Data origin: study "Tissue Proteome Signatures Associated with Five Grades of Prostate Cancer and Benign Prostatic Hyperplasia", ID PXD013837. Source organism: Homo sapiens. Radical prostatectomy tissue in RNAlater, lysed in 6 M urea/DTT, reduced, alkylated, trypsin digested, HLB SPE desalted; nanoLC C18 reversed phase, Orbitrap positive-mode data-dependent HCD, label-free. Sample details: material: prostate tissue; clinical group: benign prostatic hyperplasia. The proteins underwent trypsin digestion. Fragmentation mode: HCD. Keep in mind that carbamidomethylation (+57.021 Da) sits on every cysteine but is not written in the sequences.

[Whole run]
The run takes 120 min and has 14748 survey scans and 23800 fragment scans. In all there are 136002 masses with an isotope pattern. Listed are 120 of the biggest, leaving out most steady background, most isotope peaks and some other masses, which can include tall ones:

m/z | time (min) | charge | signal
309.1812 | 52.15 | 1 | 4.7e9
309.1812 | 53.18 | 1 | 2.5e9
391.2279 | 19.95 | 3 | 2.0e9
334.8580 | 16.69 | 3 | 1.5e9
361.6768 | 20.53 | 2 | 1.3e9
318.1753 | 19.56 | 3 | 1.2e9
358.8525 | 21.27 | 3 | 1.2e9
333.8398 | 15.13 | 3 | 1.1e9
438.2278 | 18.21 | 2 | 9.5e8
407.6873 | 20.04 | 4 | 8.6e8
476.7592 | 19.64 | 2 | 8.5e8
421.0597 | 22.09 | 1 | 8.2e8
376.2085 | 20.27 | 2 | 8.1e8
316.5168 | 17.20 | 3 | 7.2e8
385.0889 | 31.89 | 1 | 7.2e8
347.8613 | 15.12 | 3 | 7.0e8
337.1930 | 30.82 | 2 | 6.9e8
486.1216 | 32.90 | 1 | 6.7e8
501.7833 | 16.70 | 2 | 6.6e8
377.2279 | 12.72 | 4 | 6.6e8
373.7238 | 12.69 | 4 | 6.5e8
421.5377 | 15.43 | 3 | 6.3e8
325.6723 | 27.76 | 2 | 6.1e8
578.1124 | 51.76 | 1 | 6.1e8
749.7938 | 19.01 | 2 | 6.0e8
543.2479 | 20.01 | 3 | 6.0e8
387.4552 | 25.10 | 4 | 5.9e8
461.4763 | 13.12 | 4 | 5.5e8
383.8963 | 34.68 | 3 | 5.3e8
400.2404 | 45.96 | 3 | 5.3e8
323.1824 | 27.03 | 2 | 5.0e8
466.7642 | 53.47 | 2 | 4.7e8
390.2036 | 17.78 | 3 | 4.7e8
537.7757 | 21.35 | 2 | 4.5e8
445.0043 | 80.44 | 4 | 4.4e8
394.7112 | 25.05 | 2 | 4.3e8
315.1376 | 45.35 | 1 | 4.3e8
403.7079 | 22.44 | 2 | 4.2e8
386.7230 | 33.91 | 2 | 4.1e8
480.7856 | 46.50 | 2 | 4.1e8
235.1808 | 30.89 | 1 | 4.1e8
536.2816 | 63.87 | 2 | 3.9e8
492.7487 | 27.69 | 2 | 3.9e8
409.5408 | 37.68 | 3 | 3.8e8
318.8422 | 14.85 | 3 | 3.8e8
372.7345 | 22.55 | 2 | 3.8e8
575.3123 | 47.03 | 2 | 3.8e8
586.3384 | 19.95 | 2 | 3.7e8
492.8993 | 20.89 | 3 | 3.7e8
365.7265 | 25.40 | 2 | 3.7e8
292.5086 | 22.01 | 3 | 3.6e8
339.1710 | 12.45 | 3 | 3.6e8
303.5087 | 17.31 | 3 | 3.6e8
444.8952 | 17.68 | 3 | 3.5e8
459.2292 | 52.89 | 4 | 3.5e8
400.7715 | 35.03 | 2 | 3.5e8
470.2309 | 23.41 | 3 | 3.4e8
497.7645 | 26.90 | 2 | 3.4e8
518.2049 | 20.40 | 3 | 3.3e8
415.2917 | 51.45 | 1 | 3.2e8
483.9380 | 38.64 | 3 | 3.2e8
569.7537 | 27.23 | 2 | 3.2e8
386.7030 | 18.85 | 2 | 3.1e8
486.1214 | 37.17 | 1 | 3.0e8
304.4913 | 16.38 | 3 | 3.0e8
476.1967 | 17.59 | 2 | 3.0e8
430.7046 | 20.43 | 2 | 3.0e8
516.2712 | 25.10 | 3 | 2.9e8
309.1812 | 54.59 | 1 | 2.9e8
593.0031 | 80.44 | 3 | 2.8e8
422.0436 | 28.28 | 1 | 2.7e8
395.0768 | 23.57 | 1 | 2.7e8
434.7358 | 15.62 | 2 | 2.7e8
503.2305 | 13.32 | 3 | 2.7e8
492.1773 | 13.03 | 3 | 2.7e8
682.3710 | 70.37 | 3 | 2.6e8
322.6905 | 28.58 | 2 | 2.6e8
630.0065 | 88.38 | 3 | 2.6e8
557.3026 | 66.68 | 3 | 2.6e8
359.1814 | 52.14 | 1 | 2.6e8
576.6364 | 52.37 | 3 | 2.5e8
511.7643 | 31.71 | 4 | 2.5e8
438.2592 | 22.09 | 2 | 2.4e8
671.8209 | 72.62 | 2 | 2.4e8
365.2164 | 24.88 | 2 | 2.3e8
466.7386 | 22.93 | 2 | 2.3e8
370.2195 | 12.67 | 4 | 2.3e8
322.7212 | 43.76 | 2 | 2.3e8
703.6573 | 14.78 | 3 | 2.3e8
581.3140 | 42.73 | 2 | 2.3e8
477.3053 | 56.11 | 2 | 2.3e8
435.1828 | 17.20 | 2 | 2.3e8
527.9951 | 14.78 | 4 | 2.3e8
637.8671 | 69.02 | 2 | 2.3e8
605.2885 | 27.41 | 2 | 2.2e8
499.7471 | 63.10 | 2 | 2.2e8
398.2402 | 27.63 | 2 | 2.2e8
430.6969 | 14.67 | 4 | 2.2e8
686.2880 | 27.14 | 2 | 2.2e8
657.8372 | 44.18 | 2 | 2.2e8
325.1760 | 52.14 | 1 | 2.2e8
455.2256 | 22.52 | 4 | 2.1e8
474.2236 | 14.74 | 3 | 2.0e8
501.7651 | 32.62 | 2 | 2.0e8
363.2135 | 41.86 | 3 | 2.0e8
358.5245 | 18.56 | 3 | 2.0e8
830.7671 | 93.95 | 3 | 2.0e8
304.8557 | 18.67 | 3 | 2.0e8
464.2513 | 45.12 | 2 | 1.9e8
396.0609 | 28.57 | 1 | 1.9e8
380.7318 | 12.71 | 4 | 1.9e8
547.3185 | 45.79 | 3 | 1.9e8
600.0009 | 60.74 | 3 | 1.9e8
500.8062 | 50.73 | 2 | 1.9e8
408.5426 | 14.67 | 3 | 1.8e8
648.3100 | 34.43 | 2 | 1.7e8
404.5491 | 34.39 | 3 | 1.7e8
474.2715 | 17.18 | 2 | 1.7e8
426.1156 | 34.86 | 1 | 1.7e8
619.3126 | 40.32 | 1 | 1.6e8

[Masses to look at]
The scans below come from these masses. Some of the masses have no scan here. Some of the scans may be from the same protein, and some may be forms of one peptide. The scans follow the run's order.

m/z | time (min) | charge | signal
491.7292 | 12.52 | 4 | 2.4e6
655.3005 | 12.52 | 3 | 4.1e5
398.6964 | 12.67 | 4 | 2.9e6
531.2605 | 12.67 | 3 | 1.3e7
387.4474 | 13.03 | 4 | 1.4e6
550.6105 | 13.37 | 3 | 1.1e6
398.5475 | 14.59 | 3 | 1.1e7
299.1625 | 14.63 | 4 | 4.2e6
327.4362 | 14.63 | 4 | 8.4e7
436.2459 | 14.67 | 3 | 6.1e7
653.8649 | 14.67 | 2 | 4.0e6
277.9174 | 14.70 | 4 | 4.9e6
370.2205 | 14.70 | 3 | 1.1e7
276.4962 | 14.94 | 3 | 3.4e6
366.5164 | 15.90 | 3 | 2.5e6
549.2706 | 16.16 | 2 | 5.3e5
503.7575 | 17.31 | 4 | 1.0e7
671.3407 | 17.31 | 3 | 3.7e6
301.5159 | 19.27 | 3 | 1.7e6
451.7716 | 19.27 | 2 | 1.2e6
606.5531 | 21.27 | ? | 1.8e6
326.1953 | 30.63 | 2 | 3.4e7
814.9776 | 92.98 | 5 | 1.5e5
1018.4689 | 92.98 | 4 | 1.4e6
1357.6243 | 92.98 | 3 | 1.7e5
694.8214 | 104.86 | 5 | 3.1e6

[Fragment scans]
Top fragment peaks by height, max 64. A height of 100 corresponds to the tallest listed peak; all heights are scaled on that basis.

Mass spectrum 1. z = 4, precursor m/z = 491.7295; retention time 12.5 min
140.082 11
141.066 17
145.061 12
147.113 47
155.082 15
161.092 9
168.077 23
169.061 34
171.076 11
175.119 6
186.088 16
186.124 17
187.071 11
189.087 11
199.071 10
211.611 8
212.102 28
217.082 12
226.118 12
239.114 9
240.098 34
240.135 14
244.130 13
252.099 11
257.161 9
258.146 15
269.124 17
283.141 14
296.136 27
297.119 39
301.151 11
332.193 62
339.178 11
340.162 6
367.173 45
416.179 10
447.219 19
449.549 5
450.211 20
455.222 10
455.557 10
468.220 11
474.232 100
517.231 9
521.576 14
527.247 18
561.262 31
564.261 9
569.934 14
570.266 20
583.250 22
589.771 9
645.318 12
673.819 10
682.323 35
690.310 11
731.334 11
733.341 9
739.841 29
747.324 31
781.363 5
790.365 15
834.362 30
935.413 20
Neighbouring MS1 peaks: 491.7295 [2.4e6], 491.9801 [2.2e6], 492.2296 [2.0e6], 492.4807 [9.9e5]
Fragment ions: 147.113 [y(1)] | 332.193 [y(3)] | 447.219 [y(4)] | 561.262 [y(5)] | 690.310 [y(6)] | 747.324 [y(7)] | 834.362 [y(8)] | 935.413 [y(9)] | 589.771 [y(11)(2+)] | 682.323 [y(13)(2+)] | 455.222 [y(13)(3+)] | 739.841 [y(14)(2+)] | 790.365 [y(15)(2+)] | 527.247 [y(15)(3+)] | 569.934 [y(17)(3+)] | 186.088 [b(2)] | 257.161 [y(2)-H2O] | 258.146 [y(2)-NH3] | 673.819 [y(13)-NH3(2+)] | 731.334 [y(14)-NH3(2+)] | 781.363 [y(15)-H2O(2+)] | 168.077 [b(2)-H2O] | 169.061 [b(2)-NH3] | 239.114 [b(3)-H2O] | 240.098 [b(3)-NH3] | 296.136 [b(4)-H2O] | 297.119 [b(4)-NH3] | 367.173 [b(5)-H2O] | 468.220 [b(6)-H2O] | 583.250 [b(7)-H2O] | 145.061 [SG internal] | 161.092 [TS-CO internal] | 171.076 [TS-H2O internal] | 186.124 [GK internal] | 187.071 [GE internal] | 189.087 [TS internal] | 199.071 [TN[+0.9840]-H2O internal] | 217.082 [TN[+0.9840] internal] | 244.130 [KD internal] | 301.151 [N[+0.9840]GK internal] | 416.179 [N[+0.9840]GKD internal] | 455.557 [y(13)(3+) isotope] | 570.266 [y(17)(3+) isotope]
Top candidate: QGAGATN[+0.9840]GKDKTSGENDGQK, 0.98
Source protein: Calmodulin regulator protein PCP4 (PCP4, P48539)

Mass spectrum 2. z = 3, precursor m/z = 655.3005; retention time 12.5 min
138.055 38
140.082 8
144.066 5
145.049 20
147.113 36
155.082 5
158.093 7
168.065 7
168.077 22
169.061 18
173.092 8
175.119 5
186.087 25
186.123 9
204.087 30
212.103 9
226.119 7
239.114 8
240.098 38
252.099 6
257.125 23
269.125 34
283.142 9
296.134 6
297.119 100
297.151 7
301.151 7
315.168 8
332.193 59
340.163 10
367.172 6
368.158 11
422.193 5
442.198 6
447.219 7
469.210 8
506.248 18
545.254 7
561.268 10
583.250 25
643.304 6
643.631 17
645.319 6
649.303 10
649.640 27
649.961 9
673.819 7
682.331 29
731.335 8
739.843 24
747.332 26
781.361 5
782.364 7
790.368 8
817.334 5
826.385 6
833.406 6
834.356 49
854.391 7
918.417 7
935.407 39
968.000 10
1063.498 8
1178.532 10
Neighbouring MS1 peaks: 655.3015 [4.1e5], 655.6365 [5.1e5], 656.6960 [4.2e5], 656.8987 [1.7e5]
The same neutral mass as scan 1, at another charge and at about the same time. The peaks in common include scan 1's y(4), y(5), y(7), y(8), y(9), y(13)(2+), y(14)(2+) and y(15)(2+).
Fragment ions: 147.113 [y(1)] | 332.193 [y(3)] | 447.219 [y(4)] | 561.268 [y(5)] | 747.332 [y(7)] | 834.356 [y(8)] | 935.407 [y(9)] | 1063.498 [y(10)] | 1178.532 [y(11)] | 682.331 [y(13)(2+)] | 739.843 [y(14)(2+)] | 790.368 [y(15)(2+)] | 854.391 [y(17)(2+)] | 918.417 [y(19)(2+)] | 186.087 [b(2)] | 257.125 [b(3)] | 315.168 [y(3)-NH3] | 817.334 [y(8)-NH3] | 673.819 [y(13)-NH3(2+)] | 731.335 [y(14)-NH3(2+)] | 781.361 [y(15)-H2O(2+)] | 168.077 [b(2)-H2O] | 169.061 [b(2)-NH3] | 239.114 [b(3)-H2O] | 240.098 [b(3)-NH3] | 296.134 [b(4)-H2O] | 297.119 [b(4)-NH3] | 367.172 [b(5)-H2O] | 368.158 [b(5)-NH3] | 469.210 [b(6)-NH3] | 583.250 [b(7)-H2O] | 442.198 [b(10)-H2O(2+)] | 506.248 [b(11)-H2O(2+)] | 158.093 [a(2)] | 649.303 [precursor-H2O(3+)] | 649.640 [precursor-NH3(3+)] | 155.082 [AT-H2O internal] | 173.092 [AT internal] | 186.123 [GK internal] | 301.151 [N[+0.9840]GK internal]
Top candidate: QGAGATN[+0.9840]GKDKTSGENDGQK, 0.98
Source protein: Calmodulin regulator protein PCP4 (PCP4, P48539)

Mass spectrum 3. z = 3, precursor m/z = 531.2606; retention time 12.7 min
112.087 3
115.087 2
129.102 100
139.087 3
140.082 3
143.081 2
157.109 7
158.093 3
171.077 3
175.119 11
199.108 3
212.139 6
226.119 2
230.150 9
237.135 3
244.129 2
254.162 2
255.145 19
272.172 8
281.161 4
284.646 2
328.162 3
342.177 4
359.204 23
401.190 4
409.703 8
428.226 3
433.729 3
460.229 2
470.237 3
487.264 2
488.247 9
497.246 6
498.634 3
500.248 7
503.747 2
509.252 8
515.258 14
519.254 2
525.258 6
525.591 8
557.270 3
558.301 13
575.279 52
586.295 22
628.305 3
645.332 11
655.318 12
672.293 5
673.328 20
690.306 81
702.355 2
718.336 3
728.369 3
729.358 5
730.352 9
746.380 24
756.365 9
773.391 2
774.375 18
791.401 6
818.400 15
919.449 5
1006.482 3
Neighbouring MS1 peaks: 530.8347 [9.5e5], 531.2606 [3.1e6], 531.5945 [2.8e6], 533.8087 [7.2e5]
Fragment ions: 175.119 [y(1)] | 272.172 [y(2)] | 359.204 [y(3)] | 488.247 [y(4)] | 575.279 [y(5)] | 690.306 [y(6)] | 818.400 [y(7)] | 409.703 [y(7)(2+)] | 919.449 [y(8)] | 460.229 [y(8)(2+)] | 1006.482 [y(9)] | 503.747 [y(9)(2+)] | 718.336 [y(14)(2+)] | 254.162 [b(2)] | 428.226 [b(4)] | 515.258 [b(5)] | 586.295 [b(6)] | 673.328 [b(7)] | 774.375 [b(8)] | 509.252 [b(10)(2+)] | 157.109 [y(1)-H2O] | 158.093 [y(1)-NH3] | 255.145 [y(2)-NH3] | 342.177 [y(3)-NH3] | 470.237 [y(4)-H2O] | 557.270 [y(5)-H2O] | 672.293 [y(6)-H2O] | 401.190 [y(7)-NH3(2+)] | 237.135 [b(2)-NH3] | 497.246 [b(5)-H2O] | 284.646 [b(6)-H2O(2+)] | 655.318 [b(7)-H2O] | 328.162 [b(7)-H2O(2+)] | 756.365 [b(8)-H2O] | 500.248 [b(10)-H2O(2+)] | 487.264 [a(5)] | 558.301 [a(6)] | 645.332 [a(7)] | 746.380 [a(8)] | 525.258 [precursor-H2O(3+)] | 212.139 [TK-H2O internal] | 230.150 [TK internal] | 244.129 [KD internal] | 112.087 [Imm-R-NH3] | 525.591 [precursor-H2O(3+) isotope]
Top candidate: RPSSSASTKDSESPR, 0.99
Source protein: Sorbin and SH3 domain-containing protein 1 (SORBS1, Q9BX66)

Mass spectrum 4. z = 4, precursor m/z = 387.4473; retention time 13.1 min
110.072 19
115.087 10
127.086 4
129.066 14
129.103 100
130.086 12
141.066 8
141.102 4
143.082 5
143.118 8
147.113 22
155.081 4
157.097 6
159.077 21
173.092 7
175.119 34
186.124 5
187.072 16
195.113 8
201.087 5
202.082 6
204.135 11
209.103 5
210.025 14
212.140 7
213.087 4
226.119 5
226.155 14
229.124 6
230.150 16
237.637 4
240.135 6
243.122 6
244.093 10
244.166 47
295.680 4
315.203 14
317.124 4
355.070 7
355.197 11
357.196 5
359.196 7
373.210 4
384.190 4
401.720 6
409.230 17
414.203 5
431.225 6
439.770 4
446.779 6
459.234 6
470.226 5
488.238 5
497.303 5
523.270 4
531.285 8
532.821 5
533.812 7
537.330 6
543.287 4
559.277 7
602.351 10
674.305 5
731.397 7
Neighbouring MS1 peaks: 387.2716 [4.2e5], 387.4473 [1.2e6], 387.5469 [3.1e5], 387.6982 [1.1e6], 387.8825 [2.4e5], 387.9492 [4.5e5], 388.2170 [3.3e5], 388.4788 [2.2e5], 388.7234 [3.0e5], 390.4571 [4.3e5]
Fragment ions: 147.113 [y(1)] | 244.166 [y(2)] | 373.210 [y(3)] | 602.351 [y(5)] | 731.397 [y(6)] | 401.720 [y(7)(2+)] | 459.234 [y(8)(2+)] | 230.150 [b(2)] | 431.225 [b(4)] | 129.103 [y(1)-H2O] | 130.086 [y(1)-NH3] | 226.155 [y(2)-H2O] | 355.197 [y(3)-H2O] | 357.196 [y(6)-H2O(2+)] | 212.140 [b(2)-H2O] | 414.203 [b(4)-NH3] | 243.122 [b(5)-NH3(2+)] | 244.093 [GAD internal] | 359.196 [ETK internal] | 488.238 [ETKE internal]
Top candidate: TKSNAGADAETKEPK, 0.99
Source protein: Acrosomal protein KIAA1210 (KIAA1210, Q9ULL0)

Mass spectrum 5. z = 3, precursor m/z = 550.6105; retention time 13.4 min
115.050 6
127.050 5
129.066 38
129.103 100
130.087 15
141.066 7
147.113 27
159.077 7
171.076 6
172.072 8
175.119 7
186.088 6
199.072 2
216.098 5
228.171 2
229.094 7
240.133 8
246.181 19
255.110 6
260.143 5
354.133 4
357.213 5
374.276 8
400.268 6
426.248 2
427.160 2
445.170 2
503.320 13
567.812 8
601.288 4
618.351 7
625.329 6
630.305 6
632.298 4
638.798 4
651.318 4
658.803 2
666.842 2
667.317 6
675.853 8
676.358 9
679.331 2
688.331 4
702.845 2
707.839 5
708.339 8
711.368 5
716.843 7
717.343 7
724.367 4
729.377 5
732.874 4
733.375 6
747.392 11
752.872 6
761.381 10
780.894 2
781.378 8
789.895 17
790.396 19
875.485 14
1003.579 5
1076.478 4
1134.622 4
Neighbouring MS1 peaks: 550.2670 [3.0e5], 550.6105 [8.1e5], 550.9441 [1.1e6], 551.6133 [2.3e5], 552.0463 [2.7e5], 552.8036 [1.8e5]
Fragment ions: 625.329 [y(10)(2+)] | 675.853 [y(11)(2+)] | 732.874 [y(12)(2+)] | 761.381 [y(13)(2+)] | 186.088 [b(2)] | 666.842 [y(11)-H2O(2+)] | 724.367 [y(12)-NH3(2+)] | 752.872 [y(13)-NH3(2+)] | 651.318 [b(11)-NH3(2+)] | 676.358 [y(11)(2+) isotope] | 733.375 [y(12)(2+) isotope]
Top candidate: QGNTKQ[+0.9840]RIDEFEAL, 0.50; NTTCQDLQIEVTVK via the M+1 peak, 0.20
Source protein: Ezrin (EZR, P15311), if the peptide is right

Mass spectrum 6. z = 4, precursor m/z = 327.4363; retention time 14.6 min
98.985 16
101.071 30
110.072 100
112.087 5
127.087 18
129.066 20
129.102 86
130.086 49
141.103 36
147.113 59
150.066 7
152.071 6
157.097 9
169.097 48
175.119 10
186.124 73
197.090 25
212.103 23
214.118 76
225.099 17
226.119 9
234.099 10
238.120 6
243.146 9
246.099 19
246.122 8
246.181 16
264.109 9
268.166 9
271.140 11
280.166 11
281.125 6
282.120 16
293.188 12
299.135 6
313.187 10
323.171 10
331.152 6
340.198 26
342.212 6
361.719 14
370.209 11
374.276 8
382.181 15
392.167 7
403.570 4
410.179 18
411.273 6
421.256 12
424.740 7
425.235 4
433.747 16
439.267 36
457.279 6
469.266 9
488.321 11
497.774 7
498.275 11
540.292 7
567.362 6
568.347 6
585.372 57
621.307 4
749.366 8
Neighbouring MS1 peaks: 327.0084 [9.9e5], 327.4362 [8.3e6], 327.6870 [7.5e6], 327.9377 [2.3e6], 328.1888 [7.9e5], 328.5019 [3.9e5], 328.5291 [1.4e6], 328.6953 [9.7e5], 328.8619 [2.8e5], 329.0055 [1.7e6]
Fragment ions: 147.113 [y(1)] | 246.181 [y(2)] | 374.276 [y(3)] | 488.321 [y(4)] | 585.372 [y(5)] | 293.188 [y(5)(2+)] | 361.719 [y(6)(2+)] | 433.747 [y(8)(2+)] | 469.266 [y(9)(2+)] | 497.774 [y(10)(2+)] | 214.118 [b(2)] | 313.187 [b(3)] | 370.209 [b(4)] | 498.275 [b(6)] | 129.102 [y(1)-H2O] | 130.086 [y(1)-NH3] | 568.347 [y(5)-NH3] | 424.740 [y(8)-H2O(2+)] | 425.235 [y(8)-NH3(2+)] | 197.090 [b(2)-NH3] | 186.124 [a(2)] | 342.212 [a(4)] | 101.071 [GA-CO internal] | 129.066 [GA internal] | 157.097 [VG internal] | 212.103 [PN internal] | 225.099 [SH internal] | 243.146 [NK internal] | 264.109 [GSH-H2O internal] | 271.140 [NVG internal] | 282.120 [GSH internal] | 340.198 [PNK internal] | 439.267 [PNKV internal] | 110.072 [Imm-H]
Top candidate: VNVGAGSHPNKVK, 0.99
Source protein: Filamin-A (FLNA, P21333)

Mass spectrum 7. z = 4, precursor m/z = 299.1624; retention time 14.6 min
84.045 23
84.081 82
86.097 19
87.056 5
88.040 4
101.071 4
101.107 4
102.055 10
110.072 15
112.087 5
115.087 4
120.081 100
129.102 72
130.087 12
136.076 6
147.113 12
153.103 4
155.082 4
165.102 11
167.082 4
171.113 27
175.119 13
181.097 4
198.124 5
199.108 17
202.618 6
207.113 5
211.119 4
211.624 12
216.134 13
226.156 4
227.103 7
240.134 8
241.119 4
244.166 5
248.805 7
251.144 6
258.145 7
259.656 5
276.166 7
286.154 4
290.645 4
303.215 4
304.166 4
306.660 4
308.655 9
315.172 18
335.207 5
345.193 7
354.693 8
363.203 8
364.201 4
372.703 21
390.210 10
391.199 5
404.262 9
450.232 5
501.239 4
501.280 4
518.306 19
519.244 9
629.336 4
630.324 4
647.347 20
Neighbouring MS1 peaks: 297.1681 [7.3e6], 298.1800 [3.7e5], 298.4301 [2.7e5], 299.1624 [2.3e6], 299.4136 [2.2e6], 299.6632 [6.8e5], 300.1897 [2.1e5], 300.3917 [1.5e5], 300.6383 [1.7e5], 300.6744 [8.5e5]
Fragment ions: 147.113 [y(1)] | 303.215 [y(2)] | 404.262 [y(3)] | 518.306 [y(4)] | 259.656 [y(4)(2+)] | 647.347 [y(5)] | 372.703 [y(6)(2+)] | 248.805 [y(6)(3+)] | 216.134 [b(2)] | 363.203 [b(3)] | 450.232 [b(4)] | 129.102 [y(1)-H2O] | 130.087 [y(1)-NH3] | 501.280 [y(4)-NH3] | 251.144 [y(4)-NH3(2+)] | 629.336 [y(5)-H2O] | 630.324 [y(5)-NH3] | 315.172 [y(5)-H2O(2+)] | 198.124 [b(2)-H2O] | 199.108 [b(2)-NH3] | 345.193 [b(3)-H2O] | 335.207 [a(3)] | 227.103 [PE internal] | 501.239 [ENTR internal] | 84.045 [Imm-E-H2O] | 84.081 [Imm-K-NH3] | 87.056 [Imm-N] | 101.107 [Imm-K] | 102.055 [Imm-E] | 112.087 [Imm-R-NH3] | 120.081 [Imm-F]
Top candidate: SKFSPENTRK, 0.99
Source protein: Antithrombin-III (SERPINC1, P01008)

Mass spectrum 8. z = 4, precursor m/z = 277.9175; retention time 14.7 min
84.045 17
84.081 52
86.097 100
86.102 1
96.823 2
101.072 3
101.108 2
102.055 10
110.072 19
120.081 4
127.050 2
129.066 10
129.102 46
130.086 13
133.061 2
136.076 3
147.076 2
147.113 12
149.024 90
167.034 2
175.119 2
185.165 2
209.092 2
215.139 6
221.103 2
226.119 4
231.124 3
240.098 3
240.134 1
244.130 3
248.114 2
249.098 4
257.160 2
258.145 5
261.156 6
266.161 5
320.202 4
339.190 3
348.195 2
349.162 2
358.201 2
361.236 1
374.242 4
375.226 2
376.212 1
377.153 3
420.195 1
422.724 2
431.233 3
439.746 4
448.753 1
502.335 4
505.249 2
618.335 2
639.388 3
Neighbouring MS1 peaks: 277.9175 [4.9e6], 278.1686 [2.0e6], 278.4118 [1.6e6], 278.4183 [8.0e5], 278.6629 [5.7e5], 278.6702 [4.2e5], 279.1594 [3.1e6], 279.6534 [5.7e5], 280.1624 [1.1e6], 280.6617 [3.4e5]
Fragment ions: 147.113 [y(1)] | 261.156 [y(2)] | 374.242 [y(3)] | 502.335 [y(4)] | 639.388 [y(5)] | 320.202 [y(5)(2+)] | 448.753 [y(7)(2+)] | 129.102 [y(1)-H2O] | 130.086 [y(1)-NH3] | 244.130 [y(2)-NH3] | 439.746 [y(7)-H2O(2+)] | 185.165 [a(2)] | 84.045 [Imm-E-H2O] | 84.081 [Imm-K-NH3] | 86.097 [Imm-L/I] | 101.072 [Imm-Q] | 101.108 [Imm-K] | 102.055 [Imm-E] | 110.072 [Imm-H]
Top candidate: VLEQHKLNK, 0.99
Source protein: Moesin (MSN, P26038)

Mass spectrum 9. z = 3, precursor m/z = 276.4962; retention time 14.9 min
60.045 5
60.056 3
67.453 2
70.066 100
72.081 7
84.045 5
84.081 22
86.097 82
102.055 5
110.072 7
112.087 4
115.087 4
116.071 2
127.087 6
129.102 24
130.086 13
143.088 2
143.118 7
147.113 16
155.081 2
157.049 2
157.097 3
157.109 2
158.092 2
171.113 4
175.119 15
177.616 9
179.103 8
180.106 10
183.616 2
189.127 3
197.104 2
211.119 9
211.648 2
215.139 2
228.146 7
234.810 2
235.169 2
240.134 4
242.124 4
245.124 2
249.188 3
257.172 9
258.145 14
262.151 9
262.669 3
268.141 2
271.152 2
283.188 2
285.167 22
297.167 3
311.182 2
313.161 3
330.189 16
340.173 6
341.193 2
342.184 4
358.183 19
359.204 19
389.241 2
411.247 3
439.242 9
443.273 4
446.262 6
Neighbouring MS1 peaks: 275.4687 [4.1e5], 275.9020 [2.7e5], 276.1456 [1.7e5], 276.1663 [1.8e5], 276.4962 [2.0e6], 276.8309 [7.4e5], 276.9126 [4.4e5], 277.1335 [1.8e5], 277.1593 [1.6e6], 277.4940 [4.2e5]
Fragment ions: 147.113 [y(1)] | 389.241 [y(3)] | 446.262 [y(4)] | 228.146 [b(2)] | 285.167 [b(3)] | 143.088 [b(3)(2+)] | 439.242 [b(5)] | 129.102 [y(1)-H2O] | 130.086 [y(1)-NH3] | 258.145 [y(2)-H2O] | 211.119 [b(2)-NH3] | 268.141 [b(3)-NH3] | 257.172 [a(3)] | 411.247 [a(5)] | 127.087 [GP-CO internal] | 143.118 [GL-CO internal] | 155.081 [GP internal] | 171.113 [GL internal] | 311.182 [RGP internal] | 70.066 [Imm-P] | 84.045 [Imm-E-H2O] | 84.081 [Imm-K-NH3] | 86.097 [Imm-L/I] | 102.055 [Imm-E] | 112.087 [Imm-R-NH3]
Top candidate: ARGPGLEK, 0.95
Source protein: Filamin-A (FLNA, P21333)

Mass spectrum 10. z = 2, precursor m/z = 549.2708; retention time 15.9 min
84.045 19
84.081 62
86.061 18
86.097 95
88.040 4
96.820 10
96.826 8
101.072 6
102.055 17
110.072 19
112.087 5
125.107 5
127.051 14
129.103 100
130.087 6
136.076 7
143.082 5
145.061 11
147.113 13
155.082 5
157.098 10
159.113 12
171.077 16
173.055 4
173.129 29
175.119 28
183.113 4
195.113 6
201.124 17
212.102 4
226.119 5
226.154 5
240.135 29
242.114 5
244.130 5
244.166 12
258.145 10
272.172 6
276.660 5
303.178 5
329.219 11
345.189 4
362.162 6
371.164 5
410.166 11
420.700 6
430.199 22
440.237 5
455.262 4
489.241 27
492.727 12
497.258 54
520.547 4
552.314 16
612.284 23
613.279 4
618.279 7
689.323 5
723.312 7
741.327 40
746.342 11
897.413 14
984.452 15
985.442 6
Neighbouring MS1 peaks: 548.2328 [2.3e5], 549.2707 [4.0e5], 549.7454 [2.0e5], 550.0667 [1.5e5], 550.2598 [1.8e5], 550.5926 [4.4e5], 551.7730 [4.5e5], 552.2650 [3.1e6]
Fragment ions: 175.119 [y(1)] | 303.178 [y(2)] | 440.237 [y(3)] | 497.258 [y(4)] | 612.284 [y(5)] | 741.327 [y(6)] | 371.164 [y(6)(2+)] | 420.700 [y(7)(2+)] | 897.413 [y(8)] | 984.452 [y(9)] | 492.727 [y(9)(2+)] | 201.124 [b(2)] | 258.145 [b(3)] | 723.312 [y(6)-H2O] | 362.162 [y(6)-H2O(2+)] | 183.113 [b(2)-H2O] | 240.135 [b(3)-H2O] | 173.129 [a(2)] | 127.051 [SG-H2O internal] | 129.103 [GV-CO internal] | 145.061 [SG internal] | 157.098 [GV internal] | 173.055 [DG internal] | 226.119 [SGV-H2O internal] | 244.130 [SGV internal] | 84.045 [Imm-E-H2O] | 86.097 [Imm-L/I] | 88.040 [Imm-D] | 101.072 [Imm-Q] | 102.055 [Imm-E] | 110.072 [Imm-H] | 112.087 [Imm-R-NH3]
Top candidate: LSGVEDGHQR, 0.99
Source protein: Collagen alpha-1(XV) chain (COL15A1, P39059)

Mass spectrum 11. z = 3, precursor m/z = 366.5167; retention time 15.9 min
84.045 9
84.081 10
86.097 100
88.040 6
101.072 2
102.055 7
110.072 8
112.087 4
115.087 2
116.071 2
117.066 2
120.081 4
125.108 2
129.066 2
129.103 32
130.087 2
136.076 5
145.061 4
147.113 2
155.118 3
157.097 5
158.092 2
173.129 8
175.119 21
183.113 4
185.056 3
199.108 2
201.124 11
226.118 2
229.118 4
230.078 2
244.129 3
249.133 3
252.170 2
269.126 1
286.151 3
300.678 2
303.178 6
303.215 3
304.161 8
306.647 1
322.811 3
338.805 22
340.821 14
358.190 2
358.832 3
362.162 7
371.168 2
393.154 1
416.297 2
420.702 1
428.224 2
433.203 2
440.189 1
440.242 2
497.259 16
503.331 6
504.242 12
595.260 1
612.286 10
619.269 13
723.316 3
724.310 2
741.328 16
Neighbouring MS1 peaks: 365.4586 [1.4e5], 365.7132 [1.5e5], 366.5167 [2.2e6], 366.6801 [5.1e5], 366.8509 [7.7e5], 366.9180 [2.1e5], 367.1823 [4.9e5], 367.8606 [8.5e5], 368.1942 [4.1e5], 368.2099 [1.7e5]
Same neutral mass as scan 10, at another charge and at about the same time. Shared peaks include scan 10's y(1), y(2), y(3), y(4), y(5), y(6), y(6)(2+) and y(7)(2+).
Fragment ions: 175.119 [y(1)] | 303.178 [y(2)] | 440.242 [y(3)] | 497.259 [y(4)] | 249.133 [y(4)(2+)] | 612.286 [y(5)] | 306.647 [y(5)(2+)] | 741.328 [y(6)] | 371.168 [y(6)(2+)] | 420.702 [y(7)(2+)] | 201.124 [b(2)] | 158.092 [y(1)-NH3] | 286.151 [y(2)-NH3] | 595.260 [y(5)-NH3] | 723.316 [y(6)-H2O] | 362.162 [y(6)-H2O(2+)] | 183.113 [b(2)-H2O] | 173.129 [a(2)] | 117.066 [SG-CO internal] | 129.103 [GV-CO internal] | 145.061 [SG internal] | 157.097 [GV internal] | 226.118 [SGV-H2O internal] | 229.118 [VE internal] | 244.129 [SGV internal] | 84.045 [Imm-E-H2O] | 86.097 [Imm-L/I] | 88.040 [Imm-D] | 101.072 [Imm-Q] | 102.055 [Imm-E] | 110.072 [Imm-H] | 112.087 [Imm-R-NH3]
Top candidate: LSGVEDGHQR, 0.99
Source protein: Collagen alpha-1(XV) chain (COL15A1, P39059)

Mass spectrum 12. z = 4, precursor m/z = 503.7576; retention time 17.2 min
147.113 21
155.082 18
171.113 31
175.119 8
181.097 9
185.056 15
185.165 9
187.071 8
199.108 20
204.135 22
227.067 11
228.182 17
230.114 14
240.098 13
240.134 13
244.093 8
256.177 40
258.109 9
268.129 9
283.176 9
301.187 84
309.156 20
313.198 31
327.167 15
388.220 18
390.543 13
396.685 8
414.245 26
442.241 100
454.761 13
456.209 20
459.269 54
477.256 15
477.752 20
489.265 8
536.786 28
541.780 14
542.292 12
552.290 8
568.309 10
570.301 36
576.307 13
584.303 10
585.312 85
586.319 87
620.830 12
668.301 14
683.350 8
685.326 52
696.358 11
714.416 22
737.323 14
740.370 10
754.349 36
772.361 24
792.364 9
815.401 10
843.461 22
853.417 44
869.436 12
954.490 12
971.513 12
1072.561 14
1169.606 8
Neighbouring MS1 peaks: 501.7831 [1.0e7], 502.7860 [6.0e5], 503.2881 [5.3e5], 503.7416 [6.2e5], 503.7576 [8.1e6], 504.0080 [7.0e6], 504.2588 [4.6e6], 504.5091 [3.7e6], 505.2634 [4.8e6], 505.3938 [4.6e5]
Fragment ions: 147.113 [y(1)] | 204.135 [y(2)] | 301.187 [y(3)] | 388.220 [y(4)] | 489.265 [y(5)] | 586.319 [y(6)] | 714.416 [y(7)] | 843.461 [y(8)] | 971.513 [y(9)] | 1072.561 [y(10)] | 536.786 [y(10)(2+)] | 1169.606 [y(11)] | 585.312 [y(11)(2+)] | 390.543 [y(11)(3+)] | 620.830 [y(12)(2+)] | 256.177 [b(2)] | 313.198 [b(3)] | 442.241 [b(4)] | 570.301 [b(5)] | 685.326 [b(6)] | 772.361 [b(7)] | 283.176 [y(3)-H2O] | 568.309 [y(6)-H2O] | 954.490 [y(9)-NH3] | 477.256 [y(9)-H2O(2+)] | 477.752 [y(9)-NH3(2+)] | 576.307 [y(11)-H2O(2+)] | 552.290 [b(5)-H2O] | 668.301 [b(6)-NH3] | 754.349 [b(7)-H2O] | 228.182 [a(2)] | 414.245 [a(4)] | 155.082 [PG internal] | 171.113 [PT-CO internal] | 181.097 [PT-H2O internal] | 187.071 [GE internal] | 199.108 [PT internal] | 230.114 [TQ internal] | 240.098 [EQ-H2O internal] | 244.093 [QD internal] | 258.109 [EQ internal] | 309.156 [PTQ-H2O internal] | 327.167 [PTQ internal] | 456.209 [PTQE internal] | 584.303 [PTQEK internal]
Top candidate: RVGEQDSAPTQEKPTSPGK, 0.99
Source protein: Sorbin and SH3 domain-containing protein 1 (SORBS1, Q9BX66)

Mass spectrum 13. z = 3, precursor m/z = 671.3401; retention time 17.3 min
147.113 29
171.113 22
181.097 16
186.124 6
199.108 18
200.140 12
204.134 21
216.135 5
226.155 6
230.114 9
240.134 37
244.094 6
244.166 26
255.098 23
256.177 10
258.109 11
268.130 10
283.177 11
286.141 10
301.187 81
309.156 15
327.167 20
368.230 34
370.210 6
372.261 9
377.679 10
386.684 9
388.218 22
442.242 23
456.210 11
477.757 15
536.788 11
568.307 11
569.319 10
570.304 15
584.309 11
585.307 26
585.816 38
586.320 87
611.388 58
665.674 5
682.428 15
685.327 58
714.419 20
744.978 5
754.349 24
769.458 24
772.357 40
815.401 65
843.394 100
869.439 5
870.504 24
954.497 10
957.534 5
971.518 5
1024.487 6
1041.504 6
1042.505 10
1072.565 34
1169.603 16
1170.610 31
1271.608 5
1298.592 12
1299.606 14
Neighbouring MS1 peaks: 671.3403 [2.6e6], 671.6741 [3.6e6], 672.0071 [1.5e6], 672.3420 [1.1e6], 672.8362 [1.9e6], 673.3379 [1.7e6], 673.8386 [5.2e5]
Same neutral mass as scan 12, at another charge and at about the same time. The peaks in common include scan 12's y(4), y(6), y(7), y(9), y(10), y(10)(2+), y(11) and y(11)(2+).
Fragment ions: 147.113 [y(1)] | 204.134 [y(2)] | 301.187 [y(3)] | 388.218 [y(4)] | 586.320 [y(6)] | 714.419 [y(7)] | 971.518 [y(9)] | 1072.565 [y(10)] | 536.788 [y(10)(2+)] | 1169.603 [y(11)] | 585.307 [y(11)(2+)] | 256.177 [b(2)] | 442.242 [b(4)] | 570.304 [b(5)] | 685.327 [b(6)] | 772.357 [b(7)] | 386.684 [b(7)(2+)] | 843.394 [b(8)] | 1041.504 [b(10)] | 1298.592 [b(12)] | 186.124 [y(2)-H2O] | 283.177 [y(3)-H2O] | 370.210 [y(4)-H2O] | 568.307 [y(6)-H2O] | 954.497 [y(9)-NH3] | 754.349 [b(7)-H2O] | 377.679 [b(7)-H2O(2+)] | 815.401 [a(8)] | 665.674 [precursor-NH3(3+)] | 171.113 [PT-CO internal] | 181.097 [PT-H2O internal] | 199.108 [PT internal] | 226.155 [KP internal] | 230.114 [TQ internal] | 244.094 [QD internal] | 258.109 [EQ internal] | 268.130 [VGE-H2O internal] | 286.141 [VGE internal] | 309.156 [PTQ-H2O internal] | 327.167 [PTQ internal] | 456.210 [PTQE internal] | 1299.606 [b(12) isotope]
Top candidate: RVGEQDSAPTQEKPTSPGK, 0.99
Source protein: Sorbin and SH3 domain-containing protein 1 (SORBS1, Q9BX66)

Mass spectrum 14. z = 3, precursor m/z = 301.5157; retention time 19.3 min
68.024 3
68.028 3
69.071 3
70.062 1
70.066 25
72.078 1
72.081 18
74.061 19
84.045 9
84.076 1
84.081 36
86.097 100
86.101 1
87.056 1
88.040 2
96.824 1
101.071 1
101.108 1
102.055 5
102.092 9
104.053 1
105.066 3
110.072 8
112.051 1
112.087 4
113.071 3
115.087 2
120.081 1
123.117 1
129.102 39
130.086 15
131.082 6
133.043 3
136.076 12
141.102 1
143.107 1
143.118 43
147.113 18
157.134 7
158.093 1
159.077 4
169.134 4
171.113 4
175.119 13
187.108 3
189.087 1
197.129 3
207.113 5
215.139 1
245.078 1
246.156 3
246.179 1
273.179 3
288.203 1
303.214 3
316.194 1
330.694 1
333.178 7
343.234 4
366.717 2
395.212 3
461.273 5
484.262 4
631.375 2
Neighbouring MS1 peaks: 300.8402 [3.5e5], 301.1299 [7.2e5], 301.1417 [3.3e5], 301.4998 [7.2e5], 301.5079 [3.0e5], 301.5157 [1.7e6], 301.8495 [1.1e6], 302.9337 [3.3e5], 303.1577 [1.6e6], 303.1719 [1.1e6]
Fragment ions: 147.113 [y(1)] | 74.061 [y(1)(2+)] | 333.178 [y(3)] | 461.273 [y(4)] | 631.375 [y(6)] | 316.194 [y(6)(2+)] | 366.717 [y(7)(2+)] | 171.113 [b(2)] | 129.102 [y(1)-H2O] | 130.086 [y(1)-NH3] | 143.118 [a(2)] | 131.082 [TG-CO internal] | 159.077 [TG internal] | 197.129 [LT-H2O internal] | 215.139 [LT internal] | 84.045 [Imm-E-H2O] | 84.081 [Imm-K-NH3] | 86.097 [Imm-L/I] | 101.108 [Imm-K] | 102.055 [Imm-E]
Top candidate: GLTGIKGEK, 0.95
Source protein: Collagen alpha-1(XIV) chain (COL14A1, Q05707)

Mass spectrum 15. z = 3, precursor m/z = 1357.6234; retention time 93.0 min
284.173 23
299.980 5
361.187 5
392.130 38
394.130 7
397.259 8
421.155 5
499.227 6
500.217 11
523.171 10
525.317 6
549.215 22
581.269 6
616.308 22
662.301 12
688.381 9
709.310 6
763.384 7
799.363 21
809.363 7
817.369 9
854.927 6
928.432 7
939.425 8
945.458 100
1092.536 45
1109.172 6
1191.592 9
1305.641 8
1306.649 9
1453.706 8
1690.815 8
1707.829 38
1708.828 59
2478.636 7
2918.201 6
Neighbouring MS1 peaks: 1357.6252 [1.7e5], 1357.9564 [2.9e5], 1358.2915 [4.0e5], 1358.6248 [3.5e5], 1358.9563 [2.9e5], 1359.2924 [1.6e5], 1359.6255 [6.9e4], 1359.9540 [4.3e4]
Fragment ions: 284.173 [y(2)] | 397.259 [y(3)] | 525.317 [y(4)] | 688.381 [y(5)] | 945.458 [y(7)] | 1092.536 [y(8)] | 1191.592 [y(9)] | 1305.641 [y(10)] | 1707.829 [y(14)] | 392.130 [b(3)] | 523.171 [b(4)] | 939.425 [b(8)] | 928.432 [y(7)-NH3] | 1690.815 [y(14)-NH3] | 361.187 [FNV internal] | 421.155 [PCY internal] | 549.215 [PCYQ internal] | 616.308 [PGTFNV internal] | 662.301 [PCYQL internal] | 1306.649 [y(10) isotope] | 1708.828 [y(14) isotope]
Top candidate: MMEMFGLVEKDFSSVEGVSMEPGTFNVFPCYQLHK, 0.90
Source protein: Collagen alpha-1(XIV) chain (COL14A1, Q05707)

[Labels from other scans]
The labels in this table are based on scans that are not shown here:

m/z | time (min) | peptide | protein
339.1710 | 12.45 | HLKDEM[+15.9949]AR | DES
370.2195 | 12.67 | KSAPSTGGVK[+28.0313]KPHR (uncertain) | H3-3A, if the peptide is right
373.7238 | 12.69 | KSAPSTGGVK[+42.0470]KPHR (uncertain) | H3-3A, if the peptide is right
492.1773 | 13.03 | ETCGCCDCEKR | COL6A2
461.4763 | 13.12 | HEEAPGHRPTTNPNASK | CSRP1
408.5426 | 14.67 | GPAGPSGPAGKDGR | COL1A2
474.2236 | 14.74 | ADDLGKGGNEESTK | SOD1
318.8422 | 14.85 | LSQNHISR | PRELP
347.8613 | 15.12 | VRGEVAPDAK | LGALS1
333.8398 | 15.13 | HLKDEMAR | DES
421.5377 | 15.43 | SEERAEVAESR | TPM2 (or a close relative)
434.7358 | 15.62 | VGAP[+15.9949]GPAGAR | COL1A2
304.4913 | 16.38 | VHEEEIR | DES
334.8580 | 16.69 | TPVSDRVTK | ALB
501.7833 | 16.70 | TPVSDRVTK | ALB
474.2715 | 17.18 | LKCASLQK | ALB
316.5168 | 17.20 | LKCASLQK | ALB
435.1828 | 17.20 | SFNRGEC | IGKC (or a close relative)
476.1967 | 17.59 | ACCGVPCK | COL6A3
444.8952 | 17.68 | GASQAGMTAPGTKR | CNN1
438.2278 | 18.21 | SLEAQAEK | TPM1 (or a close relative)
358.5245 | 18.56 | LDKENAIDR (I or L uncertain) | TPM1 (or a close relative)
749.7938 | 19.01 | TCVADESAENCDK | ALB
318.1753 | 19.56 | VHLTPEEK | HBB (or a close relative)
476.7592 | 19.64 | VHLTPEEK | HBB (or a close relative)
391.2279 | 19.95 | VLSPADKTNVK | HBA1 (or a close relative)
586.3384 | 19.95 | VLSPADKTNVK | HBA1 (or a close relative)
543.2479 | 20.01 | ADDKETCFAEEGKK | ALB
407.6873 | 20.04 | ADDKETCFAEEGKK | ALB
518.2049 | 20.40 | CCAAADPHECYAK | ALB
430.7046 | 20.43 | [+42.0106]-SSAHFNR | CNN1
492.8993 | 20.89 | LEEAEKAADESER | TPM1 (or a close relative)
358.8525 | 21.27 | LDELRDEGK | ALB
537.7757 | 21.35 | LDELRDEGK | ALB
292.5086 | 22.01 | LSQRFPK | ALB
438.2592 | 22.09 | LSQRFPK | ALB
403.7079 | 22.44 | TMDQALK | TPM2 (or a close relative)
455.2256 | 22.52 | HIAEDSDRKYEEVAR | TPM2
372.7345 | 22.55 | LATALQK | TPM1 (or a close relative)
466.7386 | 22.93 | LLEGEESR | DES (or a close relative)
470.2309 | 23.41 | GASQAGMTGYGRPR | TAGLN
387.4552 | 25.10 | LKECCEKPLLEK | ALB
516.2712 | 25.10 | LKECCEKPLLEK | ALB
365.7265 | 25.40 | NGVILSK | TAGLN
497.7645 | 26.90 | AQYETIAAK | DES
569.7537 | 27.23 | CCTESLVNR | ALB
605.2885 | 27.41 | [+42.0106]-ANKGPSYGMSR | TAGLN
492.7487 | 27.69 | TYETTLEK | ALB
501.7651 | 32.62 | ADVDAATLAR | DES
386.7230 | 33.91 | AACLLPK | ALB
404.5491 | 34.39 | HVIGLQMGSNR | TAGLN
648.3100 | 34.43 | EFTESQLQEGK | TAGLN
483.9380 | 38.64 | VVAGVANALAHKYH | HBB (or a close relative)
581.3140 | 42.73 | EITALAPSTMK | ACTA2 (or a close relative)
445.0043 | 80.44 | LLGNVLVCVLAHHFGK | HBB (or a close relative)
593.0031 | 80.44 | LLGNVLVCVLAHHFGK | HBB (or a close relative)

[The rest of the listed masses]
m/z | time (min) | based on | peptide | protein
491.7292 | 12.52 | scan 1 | QGAGATN[+0.9840]GKDKTSGENDGQK | PCP4
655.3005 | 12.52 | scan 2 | QGAGATN[+0.9840]GKDKTSGENDGQK | PCP4
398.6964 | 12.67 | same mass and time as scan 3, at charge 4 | RPSSSASTKDSESPR | SORBS1
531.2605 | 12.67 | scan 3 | RPSSSASTKDSESPR | SORBS1
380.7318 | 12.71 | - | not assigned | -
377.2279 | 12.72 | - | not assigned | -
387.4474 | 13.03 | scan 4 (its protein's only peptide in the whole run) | TKSNAGADAETKEPK | KIAA1210 (rests on one peptide)
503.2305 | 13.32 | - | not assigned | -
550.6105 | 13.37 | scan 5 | QGNTKQ[+0.9840]RIDEFEAL (uncertain) | EZR, if the peptide is right
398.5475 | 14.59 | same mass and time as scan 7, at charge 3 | SKFSPENTRK | SERPINC1
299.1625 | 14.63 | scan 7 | SKFSPENTRK | SERPINC1
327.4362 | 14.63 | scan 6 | VNVGAGSHPNKVK | FLNA
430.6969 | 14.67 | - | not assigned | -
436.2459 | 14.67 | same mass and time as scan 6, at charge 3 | VNVGAGSHPNKVK | FLNA
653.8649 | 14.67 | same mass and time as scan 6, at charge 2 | VNVGAGSHPNKVK | FLNA
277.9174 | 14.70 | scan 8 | VLEQHKLNK | MSN
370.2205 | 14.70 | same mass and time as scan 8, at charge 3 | VLEQHKLNK | MSN
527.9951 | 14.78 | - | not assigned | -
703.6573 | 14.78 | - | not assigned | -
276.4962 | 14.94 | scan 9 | ARGPGLEK | FLNA
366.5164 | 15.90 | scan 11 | LSGVEDGHQR | COL15A1
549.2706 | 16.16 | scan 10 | LSGVEDGHQR | COL15A1
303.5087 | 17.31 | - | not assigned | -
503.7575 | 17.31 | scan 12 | RVGEQDSAPTQEKPTSPGK | SORBS1
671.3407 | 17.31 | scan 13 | RVGEQDSAPTQEKPTSPGK | SORBS1
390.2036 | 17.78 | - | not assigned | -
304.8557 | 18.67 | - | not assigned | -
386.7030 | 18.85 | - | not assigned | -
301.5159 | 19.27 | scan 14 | GLTGIKGEK | COL14A1
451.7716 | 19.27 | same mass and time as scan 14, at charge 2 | GLTGIKGEK | COL14A1
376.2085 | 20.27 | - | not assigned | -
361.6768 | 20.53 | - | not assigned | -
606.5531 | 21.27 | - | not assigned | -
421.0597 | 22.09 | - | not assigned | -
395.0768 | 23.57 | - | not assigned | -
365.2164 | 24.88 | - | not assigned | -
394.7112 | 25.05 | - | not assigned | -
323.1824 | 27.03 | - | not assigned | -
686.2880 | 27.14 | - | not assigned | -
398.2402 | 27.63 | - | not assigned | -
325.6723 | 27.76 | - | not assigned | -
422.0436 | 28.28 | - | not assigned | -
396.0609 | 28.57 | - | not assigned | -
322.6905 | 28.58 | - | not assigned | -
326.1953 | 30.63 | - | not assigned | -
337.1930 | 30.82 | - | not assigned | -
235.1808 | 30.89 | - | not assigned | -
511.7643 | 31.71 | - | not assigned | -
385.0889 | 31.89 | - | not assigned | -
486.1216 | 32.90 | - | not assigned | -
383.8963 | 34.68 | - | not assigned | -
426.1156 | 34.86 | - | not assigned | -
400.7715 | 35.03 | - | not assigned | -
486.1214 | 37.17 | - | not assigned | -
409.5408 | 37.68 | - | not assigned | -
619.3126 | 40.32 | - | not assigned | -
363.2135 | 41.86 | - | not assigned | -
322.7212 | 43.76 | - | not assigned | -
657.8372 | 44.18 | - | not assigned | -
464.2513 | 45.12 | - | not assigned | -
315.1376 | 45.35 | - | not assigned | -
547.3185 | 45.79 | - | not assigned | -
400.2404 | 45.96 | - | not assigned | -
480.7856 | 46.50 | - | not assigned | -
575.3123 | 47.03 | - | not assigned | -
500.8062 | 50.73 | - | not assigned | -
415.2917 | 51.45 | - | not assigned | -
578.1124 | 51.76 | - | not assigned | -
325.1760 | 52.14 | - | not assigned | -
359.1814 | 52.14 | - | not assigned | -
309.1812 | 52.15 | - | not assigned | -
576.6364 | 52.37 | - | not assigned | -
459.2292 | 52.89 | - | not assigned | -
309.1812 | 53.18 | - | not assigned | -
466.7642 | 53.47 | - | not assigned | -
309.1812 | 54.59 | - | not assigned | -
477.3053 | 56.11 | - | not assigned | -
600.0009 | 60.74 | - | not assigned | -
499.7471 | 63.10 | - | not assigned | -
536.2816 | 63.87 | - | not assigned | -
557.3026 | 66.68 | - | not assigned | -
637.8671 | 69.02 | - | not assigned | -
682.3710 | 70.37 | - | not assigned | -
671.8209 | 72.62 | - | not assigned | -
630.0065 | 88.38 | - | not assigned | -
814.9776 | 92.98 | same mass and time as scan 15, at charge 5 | MMEMFGLVEKDFSSVEGVSMEPGTFNVFPCYQLHK | COL14A1
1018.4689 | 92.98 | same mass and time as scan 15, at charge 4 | MMEMFGLVEKDFSSVEGVSMEPGTFNVFPCYQLHK | COL14A1
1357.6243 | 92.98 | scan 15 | MMEMFGLVEKDFSSVEGVSMEPGTFNVFPCYQLHK | COL14A1
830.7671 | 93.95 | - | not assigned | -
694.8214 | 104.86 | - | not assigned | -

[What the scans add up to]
- Scans 3, 12 and 13: 2 peptides of Sorbin and SH3 domain-containing protein 1 (SORBS1, Q9BX66). These scans cover residues 335-353 and 701-715 of its 1292 residues.
- Scans 6 and 9: 2 peptides of Filamin-A (FLNA, P21333). These scans cover residues 677-684 and 761-773 of its 2647 residues.
- Scans 14 and 15: 2 peptides of Collagen alpha-1(XIV) chain (COL14A1, Q05707). These scans cover residues 1232-1266 and 1693-1701 of its 1796 residues.